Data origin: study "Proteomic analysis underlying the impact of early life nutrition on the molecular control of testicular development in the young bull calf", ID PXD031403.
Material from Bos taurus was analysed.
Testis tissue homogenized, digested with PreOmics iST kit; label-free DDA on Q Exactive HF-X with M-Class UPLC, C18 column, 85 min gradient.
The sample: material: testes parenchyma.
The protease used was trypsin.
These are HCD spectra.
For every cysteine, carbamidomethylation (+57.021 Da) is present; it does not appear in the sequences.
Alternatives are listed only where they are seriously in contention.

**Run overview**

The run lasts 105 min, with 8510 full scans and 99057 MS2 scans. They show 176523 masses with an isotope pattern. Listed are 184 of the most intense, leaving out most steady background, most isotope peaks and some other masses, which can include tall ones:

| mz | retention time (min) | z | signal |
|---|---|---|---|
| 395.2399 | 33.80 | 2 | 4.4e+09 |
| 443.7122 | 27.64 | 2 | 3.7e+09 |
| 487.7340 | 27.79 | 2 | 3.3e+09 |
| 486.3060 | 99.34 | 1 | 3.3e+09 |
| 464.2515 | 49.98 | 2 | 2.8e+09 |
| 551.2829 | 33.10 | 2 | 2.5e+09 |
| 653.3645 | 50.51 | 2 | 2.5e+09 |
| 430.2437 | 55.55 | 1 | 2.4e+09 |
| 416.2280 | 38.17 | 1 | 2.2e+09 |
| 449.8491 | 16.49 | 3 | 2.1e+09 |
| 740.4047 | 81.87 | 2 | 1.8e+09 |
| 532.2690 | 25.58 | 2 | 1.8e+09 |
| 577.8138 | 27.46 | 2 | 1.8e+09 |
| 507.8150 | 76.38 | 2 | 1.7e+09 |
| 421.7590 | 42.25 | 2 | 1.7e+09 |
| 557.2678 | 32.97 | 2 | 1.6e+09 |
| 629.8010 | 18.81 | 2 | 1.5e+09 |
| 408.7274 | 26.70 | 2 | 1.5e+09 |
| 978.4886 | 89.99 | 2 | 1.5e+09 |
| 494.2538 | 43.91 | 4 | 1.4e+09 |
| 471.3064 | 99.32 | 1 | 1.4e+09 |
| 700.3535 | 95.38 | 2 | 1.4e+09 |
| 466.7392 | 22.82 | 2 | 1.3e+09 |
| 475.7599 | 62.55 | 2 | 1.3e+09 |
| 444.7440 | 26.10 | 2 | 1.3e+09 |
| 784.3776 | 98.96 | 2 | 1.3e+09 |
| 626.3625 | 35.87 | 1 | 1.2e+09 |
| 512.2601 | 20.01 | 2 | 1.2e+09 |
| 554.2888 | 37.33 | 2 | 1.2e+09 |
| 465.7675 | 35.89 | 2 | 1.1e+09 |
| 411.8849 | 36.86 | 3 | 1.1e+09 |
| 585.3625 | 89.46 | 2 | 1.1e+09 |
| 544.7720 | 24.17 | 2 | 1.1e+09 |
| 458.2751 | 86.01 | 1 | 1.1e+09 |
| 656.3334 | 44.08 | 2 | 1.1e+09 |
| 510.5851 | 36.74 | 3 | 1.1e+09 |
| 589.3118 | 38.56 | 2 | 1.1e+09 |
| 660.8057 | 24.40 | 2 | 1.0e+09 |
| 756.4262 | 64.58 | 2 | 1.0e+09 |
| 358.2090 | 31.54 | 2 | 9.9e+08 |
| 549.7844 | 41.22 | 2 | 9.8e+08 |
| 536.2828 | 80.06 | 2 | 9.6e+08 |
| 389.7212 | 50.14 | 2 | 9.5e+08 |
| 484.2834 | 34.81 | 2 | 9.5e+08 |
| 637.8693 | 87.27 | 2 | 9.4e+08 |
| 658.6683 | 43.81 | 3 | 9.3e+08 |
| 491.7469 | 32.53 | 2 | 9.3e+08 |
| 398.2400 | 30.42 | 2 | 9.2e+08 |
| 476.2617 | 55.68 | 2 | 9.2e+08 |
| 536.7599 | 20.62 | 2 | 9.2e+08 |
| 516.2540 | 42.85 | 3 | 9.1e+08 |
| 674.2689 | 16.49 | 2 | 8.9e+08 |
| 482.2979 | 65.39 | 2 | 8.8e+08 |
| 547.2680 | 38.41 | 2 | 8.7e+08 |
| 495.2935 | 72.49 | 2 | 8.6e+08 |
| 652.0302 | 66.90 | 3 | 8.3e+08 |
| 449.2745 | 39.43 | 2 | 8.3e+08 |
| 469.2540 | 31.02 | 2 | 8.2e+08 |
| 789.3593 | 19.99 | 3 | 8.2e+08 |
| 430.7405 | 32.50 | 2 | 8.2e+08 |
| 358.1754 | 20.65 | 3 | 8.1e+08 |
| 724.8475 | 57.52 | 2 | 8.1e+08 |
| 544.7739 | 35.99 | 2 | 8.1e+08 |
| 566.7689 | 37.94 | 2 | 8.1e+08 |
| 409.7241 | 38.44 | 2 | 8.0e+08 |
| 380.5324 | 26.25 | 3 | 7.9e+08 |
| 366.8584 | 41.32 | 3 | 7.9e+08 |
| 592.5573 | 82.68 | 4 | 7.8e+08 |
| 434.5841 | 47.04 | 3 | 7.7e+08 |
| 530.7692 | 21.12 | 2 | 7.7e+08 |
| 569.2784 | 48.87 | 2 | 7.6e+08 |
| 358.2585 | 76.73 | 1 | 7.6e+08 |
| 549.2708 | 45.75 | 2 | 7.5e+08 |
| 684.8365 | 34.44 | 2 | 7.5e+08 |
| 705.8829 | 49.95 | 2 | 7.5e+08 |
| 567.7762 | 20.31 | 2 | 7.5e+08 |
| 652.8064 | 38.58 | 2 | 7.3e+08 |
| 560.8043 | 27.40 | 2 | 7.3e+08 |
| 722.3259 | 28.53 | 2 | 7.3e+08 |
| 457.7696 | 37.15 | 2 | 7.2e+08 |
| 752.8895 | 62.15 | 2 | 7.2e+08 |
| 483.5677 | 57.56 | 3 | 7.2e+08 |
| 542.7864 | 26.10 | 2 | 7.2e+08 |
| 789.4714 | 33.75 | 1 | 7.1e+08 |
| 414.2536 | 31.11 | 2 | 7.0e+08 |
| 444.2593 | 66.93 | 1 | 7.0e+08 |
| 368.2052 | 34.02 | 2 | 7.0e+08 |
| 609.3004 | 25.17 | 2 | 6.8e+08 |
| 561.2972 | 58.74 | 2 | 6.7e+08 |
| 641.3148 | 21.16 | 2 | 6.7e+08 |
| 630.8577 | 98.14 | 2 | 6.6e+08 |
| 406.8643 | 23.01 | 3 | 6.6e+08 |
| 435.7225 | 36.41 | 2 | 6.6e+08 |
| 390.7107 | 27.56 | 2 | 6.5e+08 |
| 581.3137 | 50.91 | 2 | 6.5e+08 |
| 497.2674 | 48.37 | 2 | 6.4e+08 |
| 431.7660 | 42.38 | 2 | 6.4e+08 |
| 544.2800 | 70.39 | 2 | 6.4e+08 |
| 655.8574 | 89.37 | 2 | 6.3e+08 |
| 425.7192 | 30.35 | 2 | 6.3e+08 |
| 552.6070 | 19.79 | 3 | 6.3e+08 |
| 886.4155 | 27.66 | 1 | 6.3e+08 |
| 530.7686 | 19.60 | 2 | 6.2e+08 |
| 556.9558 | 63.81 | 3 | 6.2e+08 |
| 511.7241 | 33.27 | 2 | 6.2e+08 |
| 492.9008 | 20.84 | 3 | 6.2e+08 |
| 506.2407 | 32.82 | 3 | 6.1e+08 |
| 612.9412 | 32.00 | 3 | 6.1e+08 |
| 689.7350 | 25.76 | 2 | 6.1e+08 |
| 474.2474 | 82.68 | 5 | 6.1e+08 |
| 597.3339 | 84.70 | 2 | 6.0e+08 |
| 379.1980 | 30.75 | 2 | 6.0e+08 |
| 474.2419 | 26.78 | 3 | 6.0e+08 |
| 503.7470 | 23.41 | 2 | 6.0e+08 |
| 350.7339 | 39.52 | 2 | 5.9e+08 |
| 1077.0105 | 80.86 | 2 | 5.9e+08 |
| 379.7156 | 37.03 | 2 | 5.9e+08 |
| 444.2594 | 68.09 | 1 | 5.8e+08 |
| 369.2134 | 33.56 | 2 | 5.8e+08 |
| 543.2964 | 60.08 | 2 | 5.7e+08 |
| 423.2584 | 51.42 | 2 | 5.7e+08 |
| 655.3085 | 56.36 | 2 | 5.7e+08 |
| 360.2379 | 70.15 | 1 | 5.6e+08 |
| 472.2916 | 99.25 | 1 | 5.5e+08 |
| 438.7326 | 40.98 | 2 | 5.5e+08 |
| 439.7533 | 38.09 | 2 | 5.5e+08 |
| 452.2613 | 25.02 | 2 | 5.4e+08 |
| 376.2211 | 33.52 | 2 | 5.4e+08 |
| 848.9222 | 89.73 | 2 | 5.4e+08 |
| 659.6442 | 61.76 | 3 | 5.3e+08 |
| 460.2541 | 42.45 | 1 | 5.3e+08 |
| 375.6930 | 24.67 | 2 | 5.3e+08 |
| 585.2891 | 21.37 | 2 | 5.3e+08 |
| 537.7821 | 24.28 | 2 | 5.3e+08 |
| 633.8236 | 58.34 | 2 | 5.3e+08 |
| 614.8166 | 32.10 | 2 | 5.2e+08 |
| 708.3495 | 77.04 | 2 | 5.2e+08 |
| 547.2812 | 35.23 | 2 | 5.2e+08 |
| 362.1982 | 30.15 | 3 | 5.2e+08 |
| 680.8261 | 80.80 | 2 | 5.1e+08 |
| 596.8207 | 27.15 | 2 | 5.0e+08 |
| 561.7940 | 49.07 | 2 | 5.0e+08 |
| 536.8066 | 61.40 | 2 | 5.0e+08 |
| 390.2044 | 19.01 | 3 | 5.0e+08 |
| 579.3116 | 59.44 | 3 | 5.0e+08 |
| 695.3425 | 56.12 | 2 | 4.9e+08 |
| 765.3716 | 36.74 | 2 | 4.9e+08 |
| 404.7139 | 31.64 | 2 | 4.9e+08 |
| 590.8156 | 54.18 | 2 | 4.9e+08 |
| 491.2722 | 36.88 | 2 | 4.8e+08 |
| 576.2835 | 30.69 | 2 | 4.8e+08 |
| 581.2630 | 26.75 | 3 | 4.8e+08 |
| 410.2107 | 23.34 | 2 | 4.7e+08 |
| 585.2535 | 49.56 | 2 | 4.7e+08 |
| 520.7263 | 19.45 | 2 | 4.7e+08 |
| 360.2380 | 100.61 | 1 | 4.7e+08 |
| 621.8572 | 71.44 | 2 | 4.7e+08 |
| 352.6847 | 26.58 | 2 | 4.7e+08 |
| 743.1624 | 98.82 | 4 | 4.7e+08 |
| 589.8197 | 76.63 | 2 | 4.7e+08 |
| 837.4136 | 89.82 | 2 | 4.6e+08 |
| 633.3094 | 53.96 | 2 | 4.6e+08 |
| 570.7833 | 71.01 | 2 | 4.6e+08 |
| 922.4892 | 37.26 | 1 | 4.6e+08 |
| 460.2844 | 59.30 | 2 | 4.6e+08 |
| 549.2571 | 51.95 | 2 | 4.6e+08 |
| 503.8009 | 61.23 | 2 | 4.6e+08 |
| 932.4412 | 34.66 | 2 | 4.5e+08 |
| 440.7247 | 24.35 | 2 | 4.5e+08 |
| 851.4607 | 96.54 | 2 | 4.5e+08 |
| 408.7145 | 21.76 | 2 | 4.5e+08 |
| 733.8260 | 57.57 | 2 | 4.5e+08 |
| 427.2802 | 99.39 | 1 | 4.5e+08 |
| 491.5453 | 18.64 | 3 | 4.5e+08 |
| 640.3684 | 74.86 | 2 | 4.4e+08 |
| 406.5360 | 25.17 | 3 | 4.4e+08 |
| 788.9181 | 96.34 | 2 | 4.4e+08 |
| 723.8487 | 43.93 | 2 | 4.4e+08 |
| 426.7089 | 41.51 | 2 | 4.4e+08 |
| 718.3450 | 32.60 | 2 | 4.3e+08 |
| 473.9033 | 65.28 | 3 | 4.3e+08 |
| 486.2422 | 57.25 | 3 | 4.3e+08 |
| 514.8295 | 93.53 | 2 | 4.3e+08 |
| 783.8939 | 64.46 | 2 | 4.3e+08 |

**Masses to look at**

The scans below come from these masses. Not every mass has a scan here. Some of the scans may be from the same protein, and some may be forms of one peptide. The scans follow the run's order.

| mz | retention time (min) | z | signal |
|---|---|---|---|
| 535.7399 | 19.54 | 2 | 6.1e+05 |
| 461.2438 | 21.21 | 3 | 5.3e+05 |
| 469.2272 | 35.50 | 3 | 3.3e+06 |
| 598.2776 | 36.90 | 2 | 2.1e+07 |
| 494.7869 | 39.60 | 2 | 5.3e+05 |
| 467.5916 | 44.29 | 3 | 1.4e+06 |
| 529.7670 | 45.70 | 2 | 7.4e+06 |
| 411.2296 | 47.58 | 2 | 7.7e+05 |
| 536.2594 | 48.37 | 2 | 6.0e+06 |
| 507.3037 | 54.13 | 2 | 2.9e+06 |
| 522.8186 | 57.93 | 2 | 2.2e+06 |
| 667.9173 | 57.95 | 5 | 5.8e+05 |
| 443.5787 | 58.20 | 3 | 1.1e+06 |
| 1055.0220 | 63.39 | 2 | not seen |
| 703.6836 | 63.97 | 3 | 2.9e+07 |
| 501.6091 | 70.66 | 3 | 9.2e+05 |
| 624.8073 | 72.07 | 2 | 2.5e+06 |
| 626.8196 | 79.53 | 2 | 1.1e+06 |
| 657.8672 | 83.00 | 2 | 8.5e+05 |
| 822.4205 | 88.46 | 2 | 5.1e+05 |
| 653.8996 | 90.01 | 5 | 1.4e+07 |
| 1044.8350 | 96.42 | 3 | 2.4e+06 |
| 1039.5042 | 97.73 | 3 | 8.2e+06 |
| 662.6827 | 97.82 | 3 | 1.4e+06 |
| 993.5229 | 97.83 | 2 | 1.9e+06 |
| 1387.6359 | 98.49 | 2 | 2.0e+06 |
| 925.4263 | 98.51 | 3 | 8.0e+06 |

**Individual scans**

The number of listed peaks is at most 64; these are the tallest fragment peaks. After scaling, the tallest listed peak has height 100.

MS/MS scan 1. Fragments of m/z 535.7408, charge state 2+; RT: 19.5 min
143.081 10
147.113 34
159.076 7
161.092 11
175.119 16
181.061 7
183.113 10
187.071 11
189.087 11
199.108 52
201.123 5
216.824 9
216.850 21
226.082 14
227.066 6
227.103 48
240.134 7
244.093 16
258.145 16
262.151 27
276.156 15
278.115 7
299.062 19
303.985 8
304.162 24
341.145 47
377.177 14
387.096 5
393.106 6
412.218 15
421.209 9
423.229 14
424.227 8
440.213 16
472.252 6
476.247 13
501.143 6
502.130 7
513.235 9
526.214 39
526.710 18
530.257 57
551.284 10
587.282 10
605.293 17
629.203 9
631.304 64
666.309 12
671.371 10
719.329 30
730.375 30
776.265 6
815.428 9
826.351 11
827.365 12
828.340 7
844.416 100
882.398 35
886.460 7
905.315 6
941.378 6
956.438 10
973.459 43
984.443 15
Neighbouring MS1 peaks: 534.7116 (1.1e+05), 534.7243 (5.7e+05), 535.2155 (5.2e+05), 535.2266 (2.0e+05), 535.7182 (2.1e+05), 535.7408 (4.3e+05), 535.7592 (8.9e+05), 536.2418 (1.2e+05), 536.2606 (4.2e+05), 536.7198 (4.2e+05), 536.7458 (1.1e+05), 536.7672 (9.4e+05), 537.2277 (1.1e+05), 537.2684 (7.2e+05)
Fragment ions: y1 +R 175.119, y2 +S 262.151, y3 +D 377.177, y4 +V 476.247, y5 +E 605.293, y6 +N 719.329, y7 +Y 882.398, b2 +ST 189.087, y5-H2O 587.282, a2 161.092
Candidates:
* STYNEVDSR (confidence 0.99)
From: WDFY family member 4 (WDFY4, F1MG90)

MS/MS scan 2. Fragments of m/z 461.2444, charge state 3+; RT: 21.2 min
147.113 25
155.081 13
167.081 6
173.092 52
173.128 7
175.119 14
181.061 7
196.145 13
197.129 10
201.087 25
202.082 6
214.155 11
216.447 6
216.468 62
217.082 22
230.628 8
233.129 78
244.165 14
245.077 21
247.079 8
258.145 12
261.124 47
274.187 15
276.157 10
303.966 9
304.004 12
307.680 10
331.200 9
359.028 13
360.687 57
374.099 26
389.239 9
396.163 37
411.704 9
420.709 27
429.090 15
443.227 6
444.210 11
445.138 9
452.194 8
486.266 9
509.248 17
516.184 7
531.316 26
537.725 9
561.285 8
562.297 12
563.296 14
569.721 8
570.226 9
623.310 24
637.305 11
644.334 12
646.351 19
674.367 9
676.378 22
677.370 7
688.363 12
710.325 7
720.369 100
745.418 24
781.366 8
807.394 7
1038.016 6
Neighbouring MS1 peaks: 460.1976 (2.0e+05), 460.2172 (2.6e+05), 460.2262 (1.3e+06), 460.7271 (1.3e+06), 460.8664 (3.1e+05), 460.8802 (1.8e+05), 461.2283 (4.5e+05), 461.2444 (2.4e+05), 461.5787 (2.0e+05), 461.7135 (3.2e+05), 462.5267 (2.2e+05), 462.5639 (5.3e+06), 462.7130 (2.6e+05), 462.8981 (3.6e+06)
Fragment ions: y1 +K 147.113, y5 646.351, y6 +V 745.418, b4 396.163, b5 +I 509.248, b6 +Q 637.305
Candidates:
* HGSNIQVDEVRK (confidence 0.90)
From: dipeptidyl-peptidase IV (DPP8, F1N1L4)

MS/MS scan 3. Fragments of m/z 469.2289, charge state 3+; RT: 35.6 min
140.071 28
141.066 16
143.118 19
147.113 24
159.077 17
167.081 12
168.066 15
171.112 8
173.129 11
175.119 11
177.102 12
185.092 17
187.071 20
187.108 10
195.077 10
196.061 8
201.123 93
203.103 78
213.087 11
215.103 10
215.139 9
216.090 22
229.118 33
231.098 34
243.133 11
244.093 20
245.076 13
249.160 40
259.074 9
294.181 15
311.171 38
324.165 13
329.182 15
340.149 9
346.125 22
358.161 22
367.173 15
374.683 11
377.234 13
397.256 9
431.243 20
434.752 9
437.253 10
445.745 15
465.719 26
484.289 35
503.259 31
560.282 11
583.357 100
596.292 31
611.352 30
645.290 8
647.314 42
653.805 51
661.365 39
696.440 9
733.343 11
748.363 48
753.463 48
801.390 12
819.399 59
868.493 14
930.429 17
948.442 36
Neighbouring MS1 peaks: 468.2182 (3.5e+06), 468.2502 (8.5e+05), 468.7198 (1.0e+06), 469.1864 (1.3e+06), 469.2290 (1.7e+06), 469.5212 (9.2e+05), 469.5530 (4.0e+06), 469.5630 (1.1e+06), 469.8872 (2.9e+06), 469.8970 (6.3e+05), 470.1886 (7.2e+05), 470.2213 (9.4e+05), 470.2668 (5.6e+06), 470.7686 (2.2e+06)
Fragment ions: y1 +R 175.119, y7++ 445.745, y8++ +D 503.259, y10++ +AD 596.292, y11++ +D 653.805, b2 +VD 215.103, y11-NH3++ 645.290, a2 187.108
Candidates:
* VDADDRPEGYLR (confidence 0.90)
From: Zinc transporter ZIP6 (SLC39A6, A0AAA9TNK4)
Likely also present: TEDLEATSEHFK, charge 3, m/z 469.55; its peaks: y1 147.113, b2 231.098, y2 294.181, b3 346.125, y3 431.243, y4 560.282, y5 647.314, y6 748.363, y7 819.399, y8 948.442

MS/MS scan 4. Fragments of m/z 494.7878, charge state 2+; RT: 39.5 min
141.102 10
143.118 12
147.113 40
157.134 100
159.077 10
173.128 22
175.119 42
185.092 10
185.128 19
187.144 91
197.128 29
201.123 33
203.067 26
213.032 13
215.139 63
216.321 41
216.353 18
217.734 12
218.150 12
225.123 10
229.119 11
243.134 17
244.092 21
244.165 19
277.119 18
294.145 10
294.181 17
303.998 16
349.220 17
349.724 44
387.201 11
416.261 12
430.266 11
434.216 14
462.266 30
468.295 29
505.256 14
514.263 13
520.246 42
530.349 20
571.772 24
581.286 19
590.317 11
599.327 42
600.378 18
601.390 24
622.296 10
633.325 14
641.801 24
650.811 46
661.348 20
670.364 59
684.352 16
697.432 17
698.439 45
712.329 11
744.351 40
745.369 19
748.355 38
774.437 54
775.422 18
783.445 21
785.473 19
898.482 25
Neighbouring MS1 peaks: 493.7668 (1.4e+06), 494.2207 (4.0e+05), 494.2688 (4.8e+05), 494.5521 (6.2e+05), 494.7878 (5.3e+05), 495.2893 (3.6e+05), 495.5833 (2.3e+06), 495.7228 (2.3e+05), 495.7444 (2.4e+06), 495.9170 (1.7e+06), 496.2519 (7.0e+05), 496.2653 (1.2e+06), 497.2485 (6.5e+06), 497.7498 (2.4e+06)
Fragment ions: y1 +K 147.113, y5 590.317, y6 +A 661.348, y7 +L 774.437, b2 +TI 215.139, b2-H2O 197.128, a2 187.144
Candidates:
* TILAVETNK (confidence 0.99)
From: WDFY family member 4 (WDFY4, F1MG90)
Likely also present: AIGTDEDLAHSSIR, charge 3, m/z 495.58; its peaks: y1 175.119, b2 185.128, y4 462.266, y5 599.327, y6 670.364, y7 783.445

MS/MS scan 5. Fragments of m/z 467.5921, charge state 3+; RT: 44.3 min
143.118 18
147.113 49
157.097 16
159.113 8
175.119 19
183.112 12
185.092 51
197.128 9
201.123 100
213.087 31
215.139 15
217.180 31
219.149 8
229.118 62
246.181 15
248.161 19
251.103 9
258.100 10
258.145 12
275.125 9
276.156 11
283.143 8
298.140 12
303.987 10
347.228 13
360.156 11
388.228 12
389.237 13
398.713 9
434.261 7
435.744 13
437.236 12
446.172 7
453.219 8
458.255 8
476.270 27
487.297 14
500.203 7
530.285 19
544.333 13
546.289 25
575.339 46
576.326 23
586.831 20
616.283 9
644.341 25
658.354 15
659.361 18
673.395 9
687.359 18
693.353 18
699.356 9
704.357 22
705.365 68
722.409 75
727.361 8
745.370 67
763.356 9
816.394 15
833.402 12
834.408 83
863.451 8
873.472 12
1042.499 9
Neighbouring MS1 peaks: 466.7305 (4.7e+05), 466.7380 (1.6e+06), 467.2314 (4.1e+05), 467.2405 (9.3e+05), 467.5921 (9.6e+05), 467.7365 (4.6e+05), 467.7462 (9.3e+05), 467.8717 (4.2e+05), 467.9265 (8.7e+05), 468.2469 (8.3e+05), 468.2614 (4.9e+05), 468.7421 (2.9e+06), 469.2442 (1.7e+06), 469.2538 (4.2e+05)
Fragment ions: y1 +K 147.113, y2 +V 246.181, y7 745.370, y8 +K 873.472, y8++ 437.236, y10++ +SV 530.285, y11++ +L 586.831, y12++ +D 644.341, b2 +ID 229.118, y7-H2O 727.361, a2 201.123
Candidates:
* IDLSVKPGESEVK (confidence 0.99)
From: WDFY family member 4 (WDFY4, F1MG90)

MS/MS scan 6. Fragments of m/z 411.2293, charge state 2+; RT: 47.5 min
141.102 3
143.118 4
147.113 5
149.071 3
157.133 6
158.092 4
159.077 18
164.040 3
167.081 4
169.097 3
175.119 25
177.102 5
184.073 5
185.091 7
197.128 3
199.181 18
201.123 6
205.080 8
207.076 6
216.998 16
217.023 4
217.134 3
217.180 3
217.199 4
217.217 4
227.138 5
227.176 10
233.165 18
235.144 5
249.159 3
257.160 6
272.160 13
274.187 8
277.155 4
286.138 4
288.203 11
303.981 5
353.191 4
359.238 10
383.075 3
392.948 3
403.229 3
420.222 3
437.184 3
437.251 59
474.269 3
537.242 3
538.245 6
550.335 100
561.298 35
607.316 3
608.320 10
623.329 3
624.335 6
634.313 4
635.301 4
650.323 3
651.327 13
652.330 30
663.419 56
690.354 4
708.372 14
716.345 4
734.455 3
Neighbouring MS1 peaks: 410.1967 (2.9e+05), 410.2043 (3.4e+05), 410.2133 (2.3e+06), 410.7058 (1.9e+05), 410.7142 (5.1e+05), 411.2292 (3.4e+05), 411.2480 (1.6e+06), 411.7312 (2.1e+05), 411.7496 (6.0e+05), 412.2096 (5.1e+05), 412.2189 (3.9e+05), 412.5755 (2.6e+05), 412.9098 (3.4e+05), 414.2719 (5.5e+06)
Fragment ions: y1 +R 175.119, y2 +I 288.203, y3 +A 359.238, y4 +D 474.269, y5 +S 561.298, y6 +F 708.372, y1-NH3 158.092, y6-H2O 690.354, a2 233.165
Candidates:
* LFSDAIR (confidence 0.99)
From: RAB, member of RAS oncogene family like 2B (RABL2B, Q3SZT5)

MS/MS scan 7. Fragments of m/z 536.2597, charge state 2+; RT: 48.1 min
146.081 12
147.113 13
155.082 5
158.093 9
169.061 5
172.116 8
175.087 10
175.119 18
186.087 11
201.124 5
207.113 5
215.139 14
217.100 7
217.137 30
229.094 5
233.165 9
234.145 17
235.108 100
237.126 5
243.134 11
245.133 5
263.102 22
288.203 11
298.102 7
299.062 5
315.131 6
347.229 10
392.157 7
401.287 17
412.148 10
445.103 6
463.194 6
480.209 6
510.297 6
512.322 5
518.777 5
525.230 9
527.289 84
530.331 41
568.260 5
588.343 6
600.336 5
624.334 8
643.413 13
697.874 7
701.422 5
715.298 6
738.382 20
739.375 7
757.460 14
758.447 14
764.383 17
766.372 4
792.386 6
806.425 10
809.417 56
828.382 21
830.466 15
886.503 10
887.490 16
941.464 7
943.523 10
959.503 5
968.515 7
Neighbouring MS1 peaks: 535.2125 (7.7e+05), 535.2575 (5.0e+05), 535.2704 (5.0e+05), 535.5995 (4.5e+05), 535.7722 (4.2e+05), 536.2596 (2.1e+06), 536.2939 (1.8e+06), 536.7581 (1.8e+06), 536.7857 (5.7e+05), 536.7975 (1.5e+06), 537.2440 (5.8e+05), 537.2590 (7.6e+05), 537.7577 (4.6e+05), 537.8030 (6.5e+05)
Fragment ions: y1 +K 147.113, y2 +S 234.145, y3 +L 347.229, y4 +Y 510.297, y5 +N 624.334, y6 +N 738.382, y7 +A 809.417, b2 +DF 263.102, y7-NH3 792.386, a2 235.108, internal NNY 392.157, internal ANNY 463.194
Candidates:
* DFANNYLSK (confidence 0.99)
From: Mitochondrial inner membrane m-AAA protease component AFG3L2 (AFG3L2, Q2KJI7)
Likely also present: QGENIEIIR, charge 2, m/z 536.29; its peaks: y1 175.119, b2 186.087, y2 288.203, b3 315.131, y3 401.287, y4 530.331, y5 643.413, y6 757.460, y7 886.503, y8 943.523

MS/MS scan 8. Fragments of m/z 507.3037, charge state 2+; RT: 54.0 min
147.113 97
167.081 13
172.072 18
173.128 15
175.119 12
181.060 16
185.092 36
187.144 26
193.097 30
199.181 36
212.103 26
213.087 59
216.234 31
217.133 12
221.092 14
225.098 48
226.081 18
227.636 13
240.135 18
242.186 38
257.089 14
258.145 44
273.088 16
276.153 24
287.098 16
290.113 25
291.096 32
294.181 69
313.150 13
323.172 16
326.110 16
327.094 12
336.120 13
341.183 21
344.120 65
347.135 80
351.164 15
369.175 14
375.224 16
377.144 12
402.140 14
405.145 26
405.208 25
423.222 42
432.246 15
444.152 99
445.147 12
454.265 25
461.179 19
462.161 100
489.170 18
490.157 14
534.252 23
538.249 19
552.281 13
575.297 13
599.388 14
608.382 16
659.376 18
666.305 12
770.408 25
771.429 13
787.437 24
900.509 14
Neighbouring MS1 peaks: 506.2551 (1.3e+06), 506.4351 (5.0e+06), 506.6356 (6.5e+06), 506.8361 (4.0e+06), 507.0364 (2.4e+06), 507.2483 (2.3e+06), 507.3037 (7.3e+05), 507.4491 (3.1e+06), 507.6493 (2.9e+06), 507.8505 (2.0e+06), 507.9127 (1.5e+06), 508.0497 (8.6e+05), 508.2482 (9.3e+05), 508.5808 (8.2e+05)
Fragment ions: y1 +K 147.113, y3 +ID 375.224, y4 +G 432.246, y6 +NI 659.376, y7 +Q 787.437, y8 +L 900.509, y7-NH3 770.408, a2 199.181
Candidates:
* LLQNIGIDK (confidence 0.90)
From: Zinc transporter ZIP6 (SLC39A6, A0AAA9TNK4)

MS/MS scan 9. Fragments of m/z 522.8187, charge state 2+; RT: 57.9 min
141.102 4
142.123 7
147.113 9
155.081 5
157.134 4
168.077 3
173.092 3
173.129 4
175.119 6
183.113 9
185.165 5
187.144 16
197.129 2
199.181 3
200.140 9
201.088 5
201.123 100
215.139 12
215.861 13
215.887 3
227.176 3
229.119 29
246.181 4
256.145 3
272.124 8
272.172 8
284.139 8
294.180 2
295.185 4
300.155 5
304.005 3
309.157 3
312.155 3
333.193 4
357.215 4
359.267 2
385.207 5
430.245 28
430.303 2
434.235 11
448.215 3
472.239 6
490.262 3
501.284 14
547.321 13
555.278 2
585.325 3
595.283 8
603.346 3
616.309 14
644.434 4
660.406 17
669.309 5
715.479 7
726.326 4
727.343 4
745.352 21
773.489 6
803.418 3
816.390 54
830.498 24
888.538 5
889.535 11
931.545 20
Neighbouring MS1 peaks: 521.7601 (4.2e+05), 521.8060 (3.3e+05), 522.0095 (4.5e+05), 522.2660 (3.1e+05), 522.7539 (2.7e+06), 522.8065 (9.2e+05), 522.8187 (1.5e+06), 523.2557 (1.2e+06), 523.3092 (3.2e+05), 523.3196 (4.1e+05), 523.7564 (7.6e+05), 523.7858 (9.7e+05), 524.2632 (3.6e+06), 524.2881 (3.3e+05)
Fragment ions: y1 +K 147.113, y2 +V 246.181, y3 +I 359.267, y4 +A 430.303, y6 +TL 644.434, y7 +A 715.479, y8 +D 830.498, y9 +T 931.545, b2 +IT 215.139, b2-H2O 197.129, b3-H2O 312.155, a2 187.144
Candidates:
* ITDATLAIVK (confidence 0.99)
From: Acylglycerol kinase, mitochondrial (AGK, A6QR07)
Likely also present: DLAEDAPWK, charge 2, m/z 522.75; its peaks: b2 229.119, b3 300.155, y2 333.193, y3 430.245, y4 501.284, y5 616.309, y6 745.352, y7 816.390

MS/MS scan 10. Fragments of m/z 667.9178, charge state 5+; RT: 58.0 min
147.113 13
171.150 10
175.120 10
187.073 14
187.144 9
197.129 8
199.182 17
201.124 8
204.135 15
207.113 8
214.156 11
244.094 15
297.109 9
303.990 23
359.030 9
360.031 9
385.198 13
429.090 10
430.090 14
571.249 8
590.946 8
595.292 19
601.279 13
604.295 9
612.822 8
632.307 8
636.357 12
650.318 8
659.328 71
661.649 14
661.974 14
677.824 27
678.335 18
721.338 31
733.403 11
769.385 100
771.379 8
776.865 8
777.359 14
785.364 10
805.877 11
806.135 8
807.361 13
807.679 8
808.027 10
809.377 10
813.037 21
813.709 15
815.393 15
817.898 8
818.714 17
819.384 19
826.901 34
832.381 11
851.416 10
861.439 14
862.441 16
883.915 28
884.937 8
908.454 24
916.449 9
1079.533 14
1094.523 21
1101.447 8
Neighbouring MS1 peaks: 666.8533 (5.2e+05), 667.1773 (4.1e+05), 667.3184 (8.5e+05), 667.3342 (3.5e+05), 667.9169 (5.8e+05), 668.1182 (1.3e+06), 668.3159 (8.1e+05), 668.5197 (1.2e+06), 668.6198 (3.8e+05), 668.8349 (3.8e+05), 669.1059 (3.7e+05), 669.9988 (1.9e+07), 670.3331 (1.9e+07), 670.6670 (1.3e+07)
Fragment ions: y1 +K 147.113, y2 +G 204.135, y8 916.449, y9 +Y 1079.533, y10++ +Q 604.295, y11++ +F 677.824, y12++ +S 721.338, y13++ +Q 785.364, y21+++ 818.714, b7 769.385, b7++ 385.198, b11++ 612.822, b15++ 826.901, b16++ +N 883.915, b17+++ +Q 632.307, b21+++ 807.361, y10-H2O++ 595.292, y13-NH3++ 776.865, b6-H2O 636.357, b15-H2O++ 817.898, a2 171.150, internal GE 187.073
Candidates:
* VVRPDSDLGERP(ox)AEDNQSFQYDHEAFLGK (confidence 0.35)
From: Reticulocalbin-1 (RCN1, G3N2L2), if the peptide is right

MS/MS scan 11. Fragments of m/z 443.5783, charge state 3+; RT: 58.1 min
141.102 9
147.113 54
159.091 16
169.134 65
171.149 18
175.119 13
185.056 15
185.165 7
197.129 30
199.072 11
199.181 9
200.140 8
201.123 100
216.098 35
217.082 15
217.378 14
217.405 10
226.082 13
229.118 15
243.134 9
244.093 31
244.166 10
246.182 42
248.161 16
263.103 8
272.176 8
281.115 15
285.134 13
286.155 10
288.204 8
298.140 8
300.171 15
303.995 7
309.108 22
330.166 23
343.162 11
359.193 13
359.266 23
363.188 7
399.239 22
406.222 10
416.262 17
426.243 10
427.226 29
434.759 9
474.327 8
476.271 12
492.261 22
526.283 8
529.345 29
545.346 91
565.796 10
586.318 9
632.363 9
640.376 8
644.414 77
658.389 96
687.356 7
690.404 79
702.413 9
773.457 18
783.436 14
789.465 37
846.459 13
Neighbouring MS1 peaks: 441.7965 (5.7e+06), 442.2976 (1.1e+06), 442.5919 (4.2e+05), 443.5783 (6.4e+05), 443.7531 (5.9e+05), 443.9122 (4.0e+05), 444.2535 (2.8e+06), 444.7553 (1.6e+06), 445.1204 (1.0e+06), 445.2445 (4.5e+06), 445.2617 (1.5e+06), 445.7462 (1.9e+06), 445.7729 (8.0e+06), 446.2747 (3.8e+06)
Fragment ions: y1 +K 147.113, y3 +TD 363.188, y4 +L 476.271, y6 +GV 632.363, y8 +DV 846.459, y9++ +H 492.261, y10++ +F 565.796, a2 171.149
Candidates:
* VVFHDVGVLTDK (confidence 0.90)
From: Xyloside xylosyltransferase 1 (XXYLT1, Q1RMU6)

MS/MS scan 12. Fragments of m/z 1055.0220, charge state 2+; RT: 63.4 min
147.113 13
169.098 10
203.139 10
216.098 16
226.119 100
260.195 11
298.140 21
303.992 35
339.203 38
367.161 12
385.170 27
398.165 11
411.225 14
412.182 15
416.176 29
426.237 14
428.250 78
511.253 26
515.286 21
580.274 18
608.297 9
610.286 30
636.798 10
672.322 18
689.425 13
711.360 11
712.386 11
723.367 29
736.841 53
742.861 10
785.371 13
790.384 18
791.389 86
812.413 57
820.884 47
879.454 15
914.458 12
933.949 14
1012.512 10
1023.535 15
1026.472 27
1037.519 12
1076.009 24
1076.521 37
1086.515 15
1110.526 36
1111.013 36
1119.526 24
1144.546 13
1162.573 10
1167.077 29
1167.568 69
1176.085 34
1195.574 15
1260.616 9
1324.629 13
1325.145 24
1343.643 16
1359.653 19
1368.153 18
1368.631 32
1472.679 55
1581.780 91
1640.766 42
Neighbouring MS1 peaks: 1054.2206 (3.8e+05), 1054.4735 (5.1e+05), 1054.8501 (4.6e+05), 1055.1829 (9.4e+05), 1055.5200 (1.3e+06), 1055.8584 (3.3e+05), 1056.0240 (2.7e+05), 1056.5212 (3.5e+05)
Fragment ions: y1 +K 147.113, y2 +L 260.195, y9 1023.535, y11 +GD 1195.574, b6 712.386, b8 +SD 914.458, b10 +GD 1086.515, b12-H2O++ 636.798, b14-H2O 1472.679, b14-H2O++ 736.841
Candidates:
* IVDRIDSDGDGFVTTEELK (confidence 0.90)
From: Reticulocalbin-1 (RCN1, G3N2L2)

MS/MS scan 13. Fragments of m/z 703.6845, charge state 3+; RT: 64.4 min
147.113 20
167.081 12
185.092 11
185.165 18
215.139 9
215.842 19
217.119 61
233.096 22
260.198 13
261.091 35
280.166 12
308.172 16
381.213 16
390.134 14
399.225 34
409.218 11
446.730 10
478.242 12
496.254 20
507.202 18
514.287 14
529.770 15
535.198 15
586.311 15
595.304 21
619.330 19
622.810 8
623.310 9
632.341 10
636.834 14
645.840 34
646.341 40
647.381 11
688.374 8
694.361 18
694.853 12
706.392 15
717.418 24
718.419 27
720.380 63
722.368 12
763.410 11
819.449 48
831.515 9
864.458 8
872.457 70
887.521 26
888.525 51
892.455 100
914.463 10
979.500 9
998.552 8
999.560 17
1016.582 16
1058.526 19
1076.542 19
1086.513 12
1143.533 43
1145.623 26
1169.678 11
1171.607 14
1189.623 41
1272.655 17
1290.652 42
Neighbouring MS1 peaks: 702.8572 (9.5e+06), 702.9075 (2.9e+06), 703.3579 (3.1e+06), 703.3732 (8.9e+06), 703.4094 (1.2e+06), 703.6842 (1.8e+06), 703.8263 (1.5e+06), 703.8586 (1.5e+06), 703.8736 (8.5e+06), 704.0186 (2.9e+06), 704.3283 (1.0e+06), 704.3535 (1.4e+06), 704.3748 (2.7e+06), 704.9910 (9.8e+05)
The same neutral mass as scan 12, in a different charge state. Recurring here: that scan's b8, b10, y1 and y2.
Fragment ions: y1 +K 147.113, y2 +L 260.198, y5 +TEE 619.330, y6 +T 720.380, y7 +V 819.449, b8 914.463, b10 +GD 1086.513, b11 +G 1143.533, a2 185.165
Candidates:
* IVDRIDSDGDGFVTTEELK (confidence 0.90)
From: Reticulocalbin-1 (RCN1, G3N2L2)
Likely also present: GIHTSPLGEPSLTP, charge 2, m/z 703.37; its peaks: y2 217.119, b3 308.172, b4 409.218, b5 496.254, y5 514.287, b7 706.392, b8 763.410, b9 892.455, b11 1076.542, b12 1189.623

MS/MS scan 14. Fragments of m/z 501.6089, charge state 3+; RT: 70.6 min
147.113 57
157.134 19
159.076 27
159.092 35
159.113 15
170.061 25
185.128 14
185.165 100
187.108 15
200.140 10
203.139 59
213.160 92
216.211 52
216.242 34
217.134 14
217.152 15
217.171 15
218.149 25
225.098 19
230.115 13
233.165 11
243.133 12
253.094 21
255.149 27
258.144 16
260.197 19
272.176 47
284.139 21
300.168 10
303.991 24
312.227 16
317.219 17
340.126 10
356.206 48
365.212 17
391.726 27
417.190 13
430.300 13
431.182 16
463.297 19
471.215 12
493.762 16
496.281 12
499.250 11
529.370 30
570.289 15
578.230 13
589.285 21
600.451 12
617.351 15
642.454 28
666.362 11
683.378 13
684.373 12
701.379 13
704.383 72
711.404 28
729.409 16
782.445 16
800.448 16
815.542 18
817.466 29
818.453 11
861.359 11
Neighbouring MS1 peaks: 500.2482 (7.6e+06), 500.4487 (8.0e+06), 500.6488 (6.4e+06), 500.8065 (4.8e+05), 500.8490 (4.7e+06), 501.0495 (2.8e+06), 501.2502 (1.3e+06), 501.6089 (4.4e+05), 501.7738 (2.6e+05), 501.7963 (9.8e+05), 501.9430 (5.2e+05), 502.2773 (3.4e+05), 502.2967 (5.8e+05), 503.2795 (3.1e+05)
Fragment ions: y1 +K 147.113, y2 +A 218.149, y3 +V 317.219, y3++ 159.113, y4 +I 430.300, y5 +V 529.370, y6 +I 642.454, y8++ +PW 463.297, b2 +DH 253.094, b3 +S 340.126, b5 +HT 578.230, b7 +PW 861.359, b7++ 431.182, y2-H2O 200.140, y11-NH3++ 617.351, a2 225.098, internal VIV 312.227, W immonium 159.092
Candidates:
* DHSHTPWIVIVAK (confidence 0.99)
From: NEDD8-activating enzyme E1 regulatory subunit (NAE1, E1B8X4)

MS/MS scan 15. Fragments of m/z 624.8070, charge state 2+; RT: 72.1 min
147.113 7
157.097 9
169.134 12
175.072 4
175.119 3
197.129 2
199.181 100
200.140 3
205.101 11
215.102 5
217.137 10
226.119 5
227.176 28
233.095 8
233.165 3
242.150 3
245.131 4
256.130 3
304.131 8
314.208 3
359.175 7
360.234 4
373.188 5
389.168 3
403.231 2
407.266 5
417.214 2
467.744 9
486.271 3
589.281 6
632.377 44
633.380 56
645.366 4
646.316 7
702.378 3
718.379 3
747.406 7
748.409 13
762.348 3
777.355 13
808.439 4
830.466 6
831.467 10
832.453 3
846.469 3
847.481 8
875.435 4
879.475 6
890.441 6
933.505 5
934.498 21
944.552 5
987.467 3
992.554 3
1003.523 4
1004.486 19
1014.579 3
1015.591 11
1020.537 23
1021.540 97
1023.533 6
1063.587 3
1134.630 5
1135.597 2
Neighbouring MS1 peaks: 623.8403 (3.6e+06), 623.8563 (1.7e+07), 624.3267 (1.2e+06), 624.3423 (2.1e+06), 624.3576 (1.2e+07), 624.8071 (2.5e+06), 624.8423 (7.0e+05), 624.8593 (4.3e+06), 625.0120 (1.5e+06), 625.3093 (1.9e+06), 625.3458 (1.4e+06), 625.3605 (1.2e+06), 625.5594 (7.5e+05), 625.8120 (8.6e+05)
Fragment ions: y1 +R 175.119, y3 +VE 403.231, y5 +QD 646.316, y6 +M 777.355, y7 +L 890.441, y8 +N 1004.486, b2 +LM 245.131, b3 +N 359.175, a2 217.137
Candidates:
* LMNLMQDVER (confidence 0.90)
From: Procollagen galactosyltransferase 1 (COLGALT1, A5PK45)
Likely also present: LISSVDPQFLK, charge 2, m/z 623.86; its peaks: y1 147.113, b2 227.176, b3 314.208, y3 407.266, y5 632.377, y6 747.406, y7 846.469, y8 933.505, y9 1020.537

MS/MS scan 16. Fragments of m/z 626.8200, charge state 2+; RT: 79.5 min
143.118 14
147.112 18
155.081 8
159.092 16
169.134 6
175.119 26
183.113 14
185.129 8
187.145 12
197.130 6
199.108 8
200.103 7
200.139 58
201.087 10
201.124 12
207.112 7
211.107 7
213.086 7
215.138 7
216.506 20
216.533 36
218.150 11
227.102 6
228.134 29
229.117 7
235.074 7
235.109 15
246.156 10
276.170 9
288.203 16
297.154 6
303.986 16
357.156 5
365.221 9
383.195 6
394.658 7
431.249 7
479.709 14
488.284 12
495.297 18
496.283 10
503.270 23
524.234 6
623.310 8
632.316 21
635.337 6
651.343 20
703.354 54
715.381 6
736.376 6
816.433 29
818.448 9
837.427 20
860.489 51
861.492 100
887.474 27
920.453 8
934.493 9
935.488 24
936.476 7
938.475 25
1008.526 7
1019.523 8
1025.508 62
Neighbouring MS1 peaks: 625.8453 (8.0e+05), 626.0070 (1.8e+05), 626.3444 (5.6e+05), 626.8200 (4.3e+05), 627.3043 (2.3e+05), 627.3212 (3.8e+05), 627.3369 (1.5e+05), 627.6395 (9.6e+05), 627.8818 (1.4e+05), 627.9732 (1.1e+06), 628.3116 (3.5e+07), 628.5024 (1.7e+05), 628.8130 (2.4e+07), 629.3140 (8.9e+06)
Fragment ions: y1 +R 175.119, y2 +L 288.203, y4 +AE 488.284, y5 +Y 651.343, y6 +W 837.427, y7 +T 938.475, y8 +S 1025.508, b2 +NL 228.134, y7-H2O 920.453, b2-NH3 211.107, b3-H2O 297.154, a2 200.139, W immonium 159.092
Candidates:
* NLSTWYAELR (confidence 0.99)
From: RAB, member of RAS oncogene family like 2B (RABL2B, Q3SZT5)

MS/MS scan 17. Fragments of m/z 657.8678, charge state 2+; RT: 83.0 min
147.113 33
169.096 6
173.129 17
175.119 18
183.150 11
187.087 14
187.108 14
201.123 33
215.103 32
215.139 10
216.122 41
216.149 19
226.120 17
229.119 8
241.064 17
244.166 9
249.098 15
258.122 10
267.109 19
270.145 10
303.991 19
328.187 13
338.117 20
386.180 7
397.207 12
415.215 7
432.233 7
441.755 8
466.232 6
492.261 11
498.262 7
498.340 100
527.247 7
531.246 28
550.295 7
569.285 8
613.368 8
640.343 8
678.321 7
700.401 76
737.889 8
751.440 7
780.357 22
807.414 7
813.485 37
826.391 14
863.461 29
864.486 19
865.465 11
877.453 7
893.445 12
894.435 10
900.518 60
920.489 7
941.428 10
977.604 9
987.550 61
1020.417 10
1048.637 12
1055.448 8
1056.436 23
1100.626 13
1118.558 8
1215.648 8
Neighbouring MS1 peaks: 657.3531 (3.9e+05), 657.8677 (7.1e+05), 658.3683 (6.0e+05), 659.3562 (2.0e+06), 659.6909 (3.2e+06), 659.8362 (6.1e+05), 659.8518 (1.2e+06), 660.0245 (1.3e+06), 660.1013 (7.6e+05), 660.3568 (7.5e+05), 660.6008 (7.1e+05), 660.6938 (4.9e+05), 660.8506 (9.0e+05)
Fragment ions: y1 +R 175.119, y4 +PLI 498.340, y5 +D 613.368, y6 +S 700.401, y7 +I 813.485, y8 +S 900.518, y9 +S 987.550, y10 +L 1100.626, b2 +VD 215.103, b3 +L 328.187, b4 +S 415.215, y8-H2O++ 441.755, b4-H2O 397.207, a2 187.108, internal LS-CO 173.129, internal LS 201.123, internal DL 229.119
Candidates:
* VDLSSISDPLIR (confidence 0.99)
From: WDFY family member 4 (WDFY4, F1MG90)

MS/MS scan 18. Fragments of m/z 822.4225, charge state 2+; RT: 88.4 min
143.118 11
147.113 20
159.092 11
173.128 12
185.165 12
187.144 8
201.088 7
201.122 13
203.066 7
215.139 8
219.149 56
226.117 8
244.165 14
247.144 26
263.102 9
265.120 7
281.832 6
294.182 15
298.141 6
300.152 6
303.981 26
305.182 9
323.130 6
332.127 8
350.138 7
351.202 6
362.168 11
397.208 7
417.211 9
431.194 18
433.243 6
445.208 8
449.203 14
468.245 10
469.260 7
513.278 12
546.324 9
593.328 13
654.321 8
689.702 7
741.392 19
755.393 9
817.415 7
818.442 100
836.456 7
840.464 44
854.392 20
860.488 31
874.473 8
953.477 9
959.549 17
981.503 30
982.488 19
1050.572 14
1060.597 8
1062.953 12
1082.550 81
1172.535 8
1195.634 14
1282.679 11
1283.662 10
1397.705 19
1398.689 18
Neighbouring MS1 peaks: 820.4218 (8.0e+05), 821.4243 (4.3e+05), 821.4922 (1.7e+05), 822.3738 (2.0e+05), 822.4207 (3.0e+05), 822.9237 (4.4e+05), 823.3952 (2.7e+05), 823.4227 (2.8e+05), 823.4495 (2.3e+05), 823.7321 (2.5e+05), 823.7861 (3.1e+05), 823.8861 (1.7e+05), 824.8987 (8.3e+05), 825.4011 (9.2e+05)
Fragment ions: y1 +K 147.113, y2 +F 294.182, y3 +G 351.202, y5 +LE 593.328, y7 +PQ 818.442, y8 +Y 981.503, y9 +T 1082.550, y10 +I 1195.634, y11 +S 1282.679, y12 +D 1397.705, b2 +VF 247.144, b3 +D 362.168, b4 +S 449.203, b4-H2O 431.194, a2 219.149, internal SI-CO 173.128, internal IT-CO 187.144, internal SI 201.122, internal DS 203.066, internal IT 215.139, internal PQ 226.117, internal FD 263.102, internal TY 265.120, internal PQLE 468.245
Candidates:
* VFDSITYPQLEGFK (confidence 0.99)
From: WDFY family member 4 (WDFY4, F1MG90)

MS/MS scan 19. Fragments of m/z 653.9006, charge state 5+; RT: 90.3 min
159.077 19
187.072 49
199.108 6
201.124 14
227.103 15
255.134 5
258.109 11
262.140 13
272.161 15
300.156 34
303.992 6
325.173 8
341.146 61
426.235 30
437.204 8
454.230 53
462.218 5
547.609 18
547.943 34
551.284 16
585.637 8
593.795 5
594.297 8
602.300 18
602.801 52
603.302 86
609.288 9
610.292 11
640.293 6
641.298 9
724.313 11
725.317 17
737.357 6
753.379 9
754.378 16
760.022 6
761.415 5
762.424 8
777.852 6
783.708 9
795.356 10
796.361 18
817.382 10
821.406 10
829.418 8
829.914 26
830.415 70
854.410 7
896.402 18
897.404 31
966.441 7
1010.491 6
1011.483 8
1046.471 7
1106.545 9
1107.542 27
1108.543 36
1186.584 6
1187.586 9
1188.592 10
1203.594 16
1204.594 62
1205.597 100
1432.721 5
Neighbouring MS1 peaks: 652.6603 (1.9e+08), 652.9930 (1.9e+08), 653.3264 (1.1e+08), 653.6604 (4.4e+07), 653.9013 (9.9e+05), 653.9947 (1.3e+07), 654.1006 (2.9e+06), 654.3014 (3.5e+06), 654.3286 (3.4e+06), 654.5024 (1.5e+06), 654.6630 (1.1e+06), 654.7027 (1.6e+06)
Fragment ions: y8 1046.471, y18+++ 760.022, y19+++ +A 783.708, y20+++ +T 817.382, b3 +AAD 258.109, y10-NH3++ 640.293
Candidates:
* AADLDSDQTATREEFTAFLHPEEFEHMK (confidence 0.60)
From: Reticulocalbin-1 (RCN1, G3N2L2), if the peptide is right

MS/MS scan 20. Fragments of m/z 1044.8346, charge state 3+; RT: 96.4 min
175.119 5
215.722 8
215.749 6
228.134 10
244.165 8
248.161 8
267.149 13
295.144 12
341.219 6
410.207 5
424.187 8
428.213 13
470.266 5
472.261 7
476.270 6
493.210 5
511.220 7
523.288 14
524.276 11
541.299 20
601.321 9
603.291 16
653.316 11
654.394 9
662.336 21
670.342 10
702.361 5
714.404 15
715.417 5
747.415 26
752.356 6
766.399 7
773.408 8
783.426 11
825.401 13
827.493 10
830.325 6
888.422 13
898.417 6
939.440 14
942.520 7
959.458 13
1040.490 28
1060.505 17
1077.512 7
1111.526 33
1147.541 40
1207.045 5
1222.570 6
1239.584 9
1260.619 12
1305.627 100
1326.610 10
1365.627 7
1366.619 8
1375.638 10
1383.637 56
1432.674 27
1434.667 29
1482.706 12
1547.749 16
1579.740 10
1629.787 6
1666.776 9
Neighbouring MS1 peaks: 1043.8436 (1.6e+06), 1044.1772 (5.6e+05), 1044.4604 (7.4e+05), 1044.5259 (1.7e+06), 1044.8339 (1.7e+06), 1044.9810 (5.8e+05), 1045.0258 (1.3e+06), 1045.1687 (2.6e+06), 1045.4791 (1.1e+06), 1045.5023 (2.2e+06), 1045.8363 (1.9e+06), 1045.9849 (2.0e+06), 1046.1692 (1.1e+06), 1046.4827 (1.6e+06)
Fragment ions: y2 +TK 248.161, y4 +DL 476.270, y6 +GE 662.336, y7 +Y 825.401, y8 +N 939.440, y9 +T 1040.490, y10 +A 1111.526, y11 +Q 1239.584, y12 +S 1326.610, y13 +G 1383.637, y14 +V 1482.706, y15 +F 1629.787, b5 601.321, b6 +I 714.404, b7 +L 827.493, b8 +D 942.520, b12++ 752.356, y11-NH3 1222.570, y13-H2O 1365.627, y13-NH3 1366.619, b25-NH3++ 1434.667
Candidates:
* LTKEEILDNWNM(ox)FVGSQATNYGEDLTK (confidence 0.99)
From: Reticulocalbin-1 (RCN1, G3N2L2)

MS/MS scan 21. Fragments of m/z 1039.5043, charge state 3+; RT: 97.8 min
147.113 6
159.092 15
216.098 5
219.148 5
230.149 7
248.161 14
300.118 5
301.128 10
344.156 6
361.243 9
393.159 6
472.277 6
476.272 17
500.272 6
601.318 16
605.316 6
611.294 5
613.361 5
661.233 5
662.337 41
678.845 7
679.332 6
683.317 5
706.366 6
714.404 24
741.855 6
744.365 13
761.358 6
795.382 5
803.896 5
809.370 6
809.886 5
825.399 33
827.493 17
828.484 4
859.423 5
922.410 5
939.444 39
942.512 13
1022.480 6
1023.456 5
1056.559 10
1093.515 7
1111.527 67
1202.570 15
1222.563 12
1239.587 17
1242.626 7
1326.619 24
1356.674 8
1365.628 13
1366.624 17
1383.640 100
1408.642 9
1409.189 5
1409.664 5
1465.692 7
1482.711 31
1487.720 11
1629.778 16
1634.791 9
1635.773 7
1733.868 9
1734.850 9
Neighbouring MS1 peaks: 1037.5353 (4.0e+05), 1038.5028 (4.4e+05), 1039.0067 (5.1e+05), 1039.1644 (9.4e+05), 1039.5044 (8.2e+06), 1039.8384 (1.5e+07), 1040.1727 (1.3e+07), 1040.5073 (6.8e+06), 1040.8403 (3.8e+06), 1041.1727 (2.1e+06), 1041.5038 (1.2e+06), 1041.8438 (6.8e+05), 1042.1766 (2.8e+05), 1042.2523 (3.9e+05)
Compared with scan 20, this peptide measures about 15.99 Da lighter. Recurring here: scan 20's y7, y8, y10, y11, y12, y13, y14 and y15. Shifted by that mass, divided by the ion's charge: that scan's b12++ to 744.365.
Fragment ions: y1 +K 147.113, y2 +T 248.161, y3 +L 361.243, y4 +D 476.272, y5 +E 605.316, y6 +G 662.337, y7 +Y 825.399, y8 +N 939.444, y10 +AT 1111.527, y11 +Q 1239.587, y12 +S 1326.619, y13 +G 1383.640, y14 +V 1482.711, y14++ 741.855, y15 +F 1629.778, b4 472.277, b5 +E 601.318, b6 +I 714.404, b7 +L 827.493, b8 +D 942.512, b9 +N 1056.559, b11 +WN 1356.674, b11++ 678.845, b12 +M 1487.720, b12++ 744.365, b13 +F 1634.791, b14 +V 1733.868, y2-H2O 230.149, y8-NH3 922.410, y9-H2O 1022.480, y9-NH3 1023.456, y10-H2O 1093.515, y11-NH3 1222.563, y11-H2O++ 611.294, y13-H2O 1365.628, y13-NH3 1366.624, y13-H2O++ 683.317, y14-NH3 1465.692, internal SQ 216.098, internal NW 301.128, internal GSQA 344.156, internal NMF 393.159, internal KEEI 500.272, W immonium 159.092
Candidates:
* LTKEEILDNWNMFVGSQATNYGEDLTK (confidence 0.99)
From: Reticulocalbin-1 (RCN1, G3N2L2)

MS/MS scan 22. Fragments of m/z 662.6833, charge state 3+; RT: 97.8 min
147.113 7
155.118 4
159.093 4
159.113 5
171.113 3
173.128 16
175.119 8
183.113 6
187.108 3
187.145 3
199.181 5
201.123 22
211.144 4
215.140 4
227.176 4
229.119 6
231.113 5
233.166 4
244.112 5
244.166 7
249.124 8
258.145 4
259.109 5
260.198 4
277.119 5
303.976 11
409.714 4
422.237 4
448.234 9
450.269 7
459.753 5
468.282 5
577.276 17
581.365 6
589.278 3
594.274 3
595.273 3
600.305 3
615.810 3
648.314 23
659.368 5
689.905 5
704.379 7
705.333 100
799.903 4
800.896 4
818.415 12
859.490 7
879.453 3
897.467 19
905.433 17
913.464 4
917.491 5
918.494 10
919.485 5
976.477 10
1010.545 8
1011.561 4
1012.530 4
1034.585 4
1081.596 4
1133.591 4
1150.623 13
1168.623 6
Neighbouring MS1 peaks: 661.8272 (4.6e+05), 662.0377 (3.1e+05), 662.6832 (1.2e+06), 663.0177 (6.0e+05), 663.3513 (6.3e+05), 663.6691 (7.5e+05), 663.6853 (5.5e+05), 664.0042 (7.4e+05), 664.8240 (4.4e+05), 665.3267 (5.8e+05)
Fragment ions: y1 +R 175.119, y3 +CL 448.234, y4 +E 577.276, y5 +A 648.314, y6 +G 705.333, y7 +L 818.415, y7++ 409.714, y9 +AS 976.477, b2 +IG 171.113, b5 +PSI 468.282, b6 +L 581.365, b9 +NSD 897.467, b10 +L 1010.545, b11 +A 1081.596, b12 +S 1168.623, b5-H2O 450.269, b9-H2O 879.453, b12-H2O 1150.623, internal SI-CO 173.128, internal SI-H2O 183.113, internal IL-CO 199.181, internal SI 201.123, internal IL 227.176, internal DL 229.119, internal SLG 258.145
Candidates:
* IGPSILNSDLASLGAECLR (confidence 0.99)
From: Ribulose-phosphate 3-epimerase (RPE, A5D7P1)

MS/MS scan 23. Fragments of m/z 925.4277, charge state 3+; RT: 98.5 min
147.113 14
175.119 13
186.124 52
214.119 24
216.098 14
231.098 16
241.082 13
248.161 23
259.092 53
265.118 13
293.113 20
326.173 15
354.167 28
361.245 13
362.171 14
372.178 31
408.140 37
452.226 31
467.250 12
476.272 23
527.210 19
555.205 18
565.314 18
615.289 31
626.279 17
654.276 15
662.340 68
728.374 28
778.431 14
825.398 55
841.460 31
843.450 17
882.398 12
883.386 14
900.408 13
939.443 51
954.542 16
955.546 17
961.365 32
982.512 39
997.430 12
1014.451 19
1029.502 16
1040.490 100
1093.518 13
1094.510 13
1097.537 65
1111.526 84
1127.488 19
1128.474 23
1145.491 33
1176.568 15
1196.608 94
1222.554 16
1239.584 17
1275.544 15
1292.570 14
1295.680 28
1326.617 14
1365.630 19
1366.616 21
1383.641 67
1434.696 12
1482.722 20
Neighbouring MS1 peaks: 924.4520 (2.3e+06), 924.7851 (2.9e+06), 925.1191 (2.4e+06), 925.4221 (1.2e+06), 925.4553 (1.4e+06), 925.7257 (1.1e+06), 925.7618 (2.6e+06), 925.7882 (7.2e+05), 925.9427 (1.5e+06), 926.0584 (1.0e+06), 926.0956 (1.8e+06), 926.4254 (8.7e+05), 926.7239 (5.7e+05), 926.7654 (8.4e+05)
Against scan 21, this peptide measures about 342.23 Da lighter. Recurring here: scan 21's y6, y7, y8, y10, y11, y12, y13 and y14. Moved by the same mass: that scan's b5 to 259.092 (b2 here), b6 to 372.178 (b3 here), b11 to 1014.451 (b8 here), b12 to 1145.491 (b9 here), b13 to 1292.570 (b10 here).
Fragment ions: y1 +K 147.113, y2 +T 248.161, y3 +L 361.245, y4 +D 476.272, y6 +GE 662.340, y7 +Y 825.398, y8 +N 939.443, y9 +T 1040.490, y10 +A 1111.526, y11 +Q 1239.584, y12 +S 1326.617, y13 +G 1383.641, y14 +V 1482.722, b2 +EE 259.092, b3 +I 372.178, b7 900.408, b8 +N 1014.451, b9 +M 1145.491, b10 +F 1292.570, y10-H2O 1093.518, y10-NH3 1094.510, y11-NH3 1222.554, y13-H2O 1365.630, y13-NH3 1366.616, b2-H2O 241.082, b3-H2O 354.167, b4-H2O 467.250, b7-H2O 882.398, b7-NH3 883.386, b8-NH3 997.430, b9-H2O 1127.488, b9-NH3 1128.474, b10-NH3 1275.544, a2 231.098, internal SQ 216.098
Candidates:
* EEILDNWNMFVGSQATNYGEDLTK (confidence 0.99)
From: Reticulocalbin-1 (RCN1, G3N2L2)

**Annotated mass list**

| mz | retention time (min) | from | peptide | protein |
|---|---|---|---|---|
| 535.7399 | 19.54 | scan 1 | STYNEVDSR | WDFY4 |
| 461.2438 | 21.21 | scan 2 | HGSNIQVDEVRK | DPP8 |
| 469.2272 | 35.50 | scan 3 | VDADDRPEGYLR | SLC39A6 |
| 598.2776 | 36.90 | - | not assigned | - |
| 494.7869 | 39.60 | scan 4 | TILAVETNK | WDFY4 |
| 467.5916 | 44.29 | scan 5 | IDLSVKPGESEVK | WDFY4 |
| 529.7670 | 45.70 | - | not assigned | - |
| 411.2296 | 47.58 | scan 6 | LFSDAIR | RABL2B |
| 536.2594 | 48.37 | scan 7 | DFANNYLSK | AFG3L2 |
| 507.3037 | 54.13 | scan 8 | LLQNIGIDK | SLC39A6 |
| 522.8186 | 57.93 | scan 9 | ITDATLAIVK | AGK |
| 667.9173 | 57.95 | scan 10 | VVRPDSDLGERP(ox)AEDNQSFQYDHEAFLGK (only a guess) | RCN1, if the peptide is right |
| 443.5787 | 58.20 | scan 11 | VVFHDVGVLTDK | XXYLT1 |
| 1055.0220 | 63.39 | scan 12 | IVDRIDSDGDGFVTTEELK | RCN1 |
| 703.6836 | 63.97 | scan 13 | IVDRIDSDGDGFVTTEELK | RCN1 |
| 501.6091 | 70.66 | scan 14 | DHSHTPWIVIVAK | NAE1 |
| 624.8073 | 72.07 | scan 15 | LMNLMQDVER | COLGALT1 |
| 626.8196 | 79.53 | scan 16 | NLSTWYAELR | RABL2B |
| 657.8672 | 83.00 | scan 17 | VDLSSISDPLIR | WDFY4 |
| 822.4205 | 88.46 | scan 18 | VFDSITYPQLEGFK | WDFY4 |
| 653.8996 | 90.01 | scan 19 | AADLDSDQTATREEFTAFLHPEEFEHMK (uncertain) | RCN1, if the peptide is right |
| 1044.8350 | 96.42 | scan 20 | LTKEEILDNWNM(ox)FVGSQATNYGEDLTK | RCN1 |
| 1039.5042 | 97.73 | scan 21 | LTKEEILDNWNMFVGSQATNYGEDLTK | RCN1 |
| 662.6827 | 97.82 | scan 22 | IGPSILNSDLASLGAECLR | RPE |
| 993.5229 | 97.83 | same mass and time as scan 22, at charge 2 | IGPSILNSDLASLGAECLR | RPE |
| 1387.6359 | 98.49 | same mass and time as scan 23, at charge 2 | EEILDNWNMFVGSQATNYGEDLTK | RCN1 |
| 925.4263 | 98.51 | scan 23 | EEILDNWNMFVGSQATNYGEDLTK | RCN1 |

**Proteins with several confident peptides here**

- Scans 1, 4, 5, 17 and 18: 5 peptides of WDFY family member 4 (WDFY4, F1MG90). These scans cover residues 359-372, 1308-1316, 2147-2159, 2788-2799 and 2889-2897 of its 3188 residues.
- Scans 3 and 8: 2 peptides of Zinc transporter ZIP6 (SLC39A6, A0AAA9TNK4). These scans cover residues 79-87 and 476-487 of its 747 residues.
- Scans 6 and 16: 2 peptides of RAB, member of RAS oncogene family like 2B (RABL2B, Q3SZT5). These scans cover residues 111-120 and 170-176 of its 226 residues.
- Scans 12, 13, 20, 21 and 23: 3 peptides of Reticulocalbin-1 (RCN1, G3N2L2). These scans cover residues 87-105 and 300-326 of its 331 residues. Scans 10 and 19 may belong here too.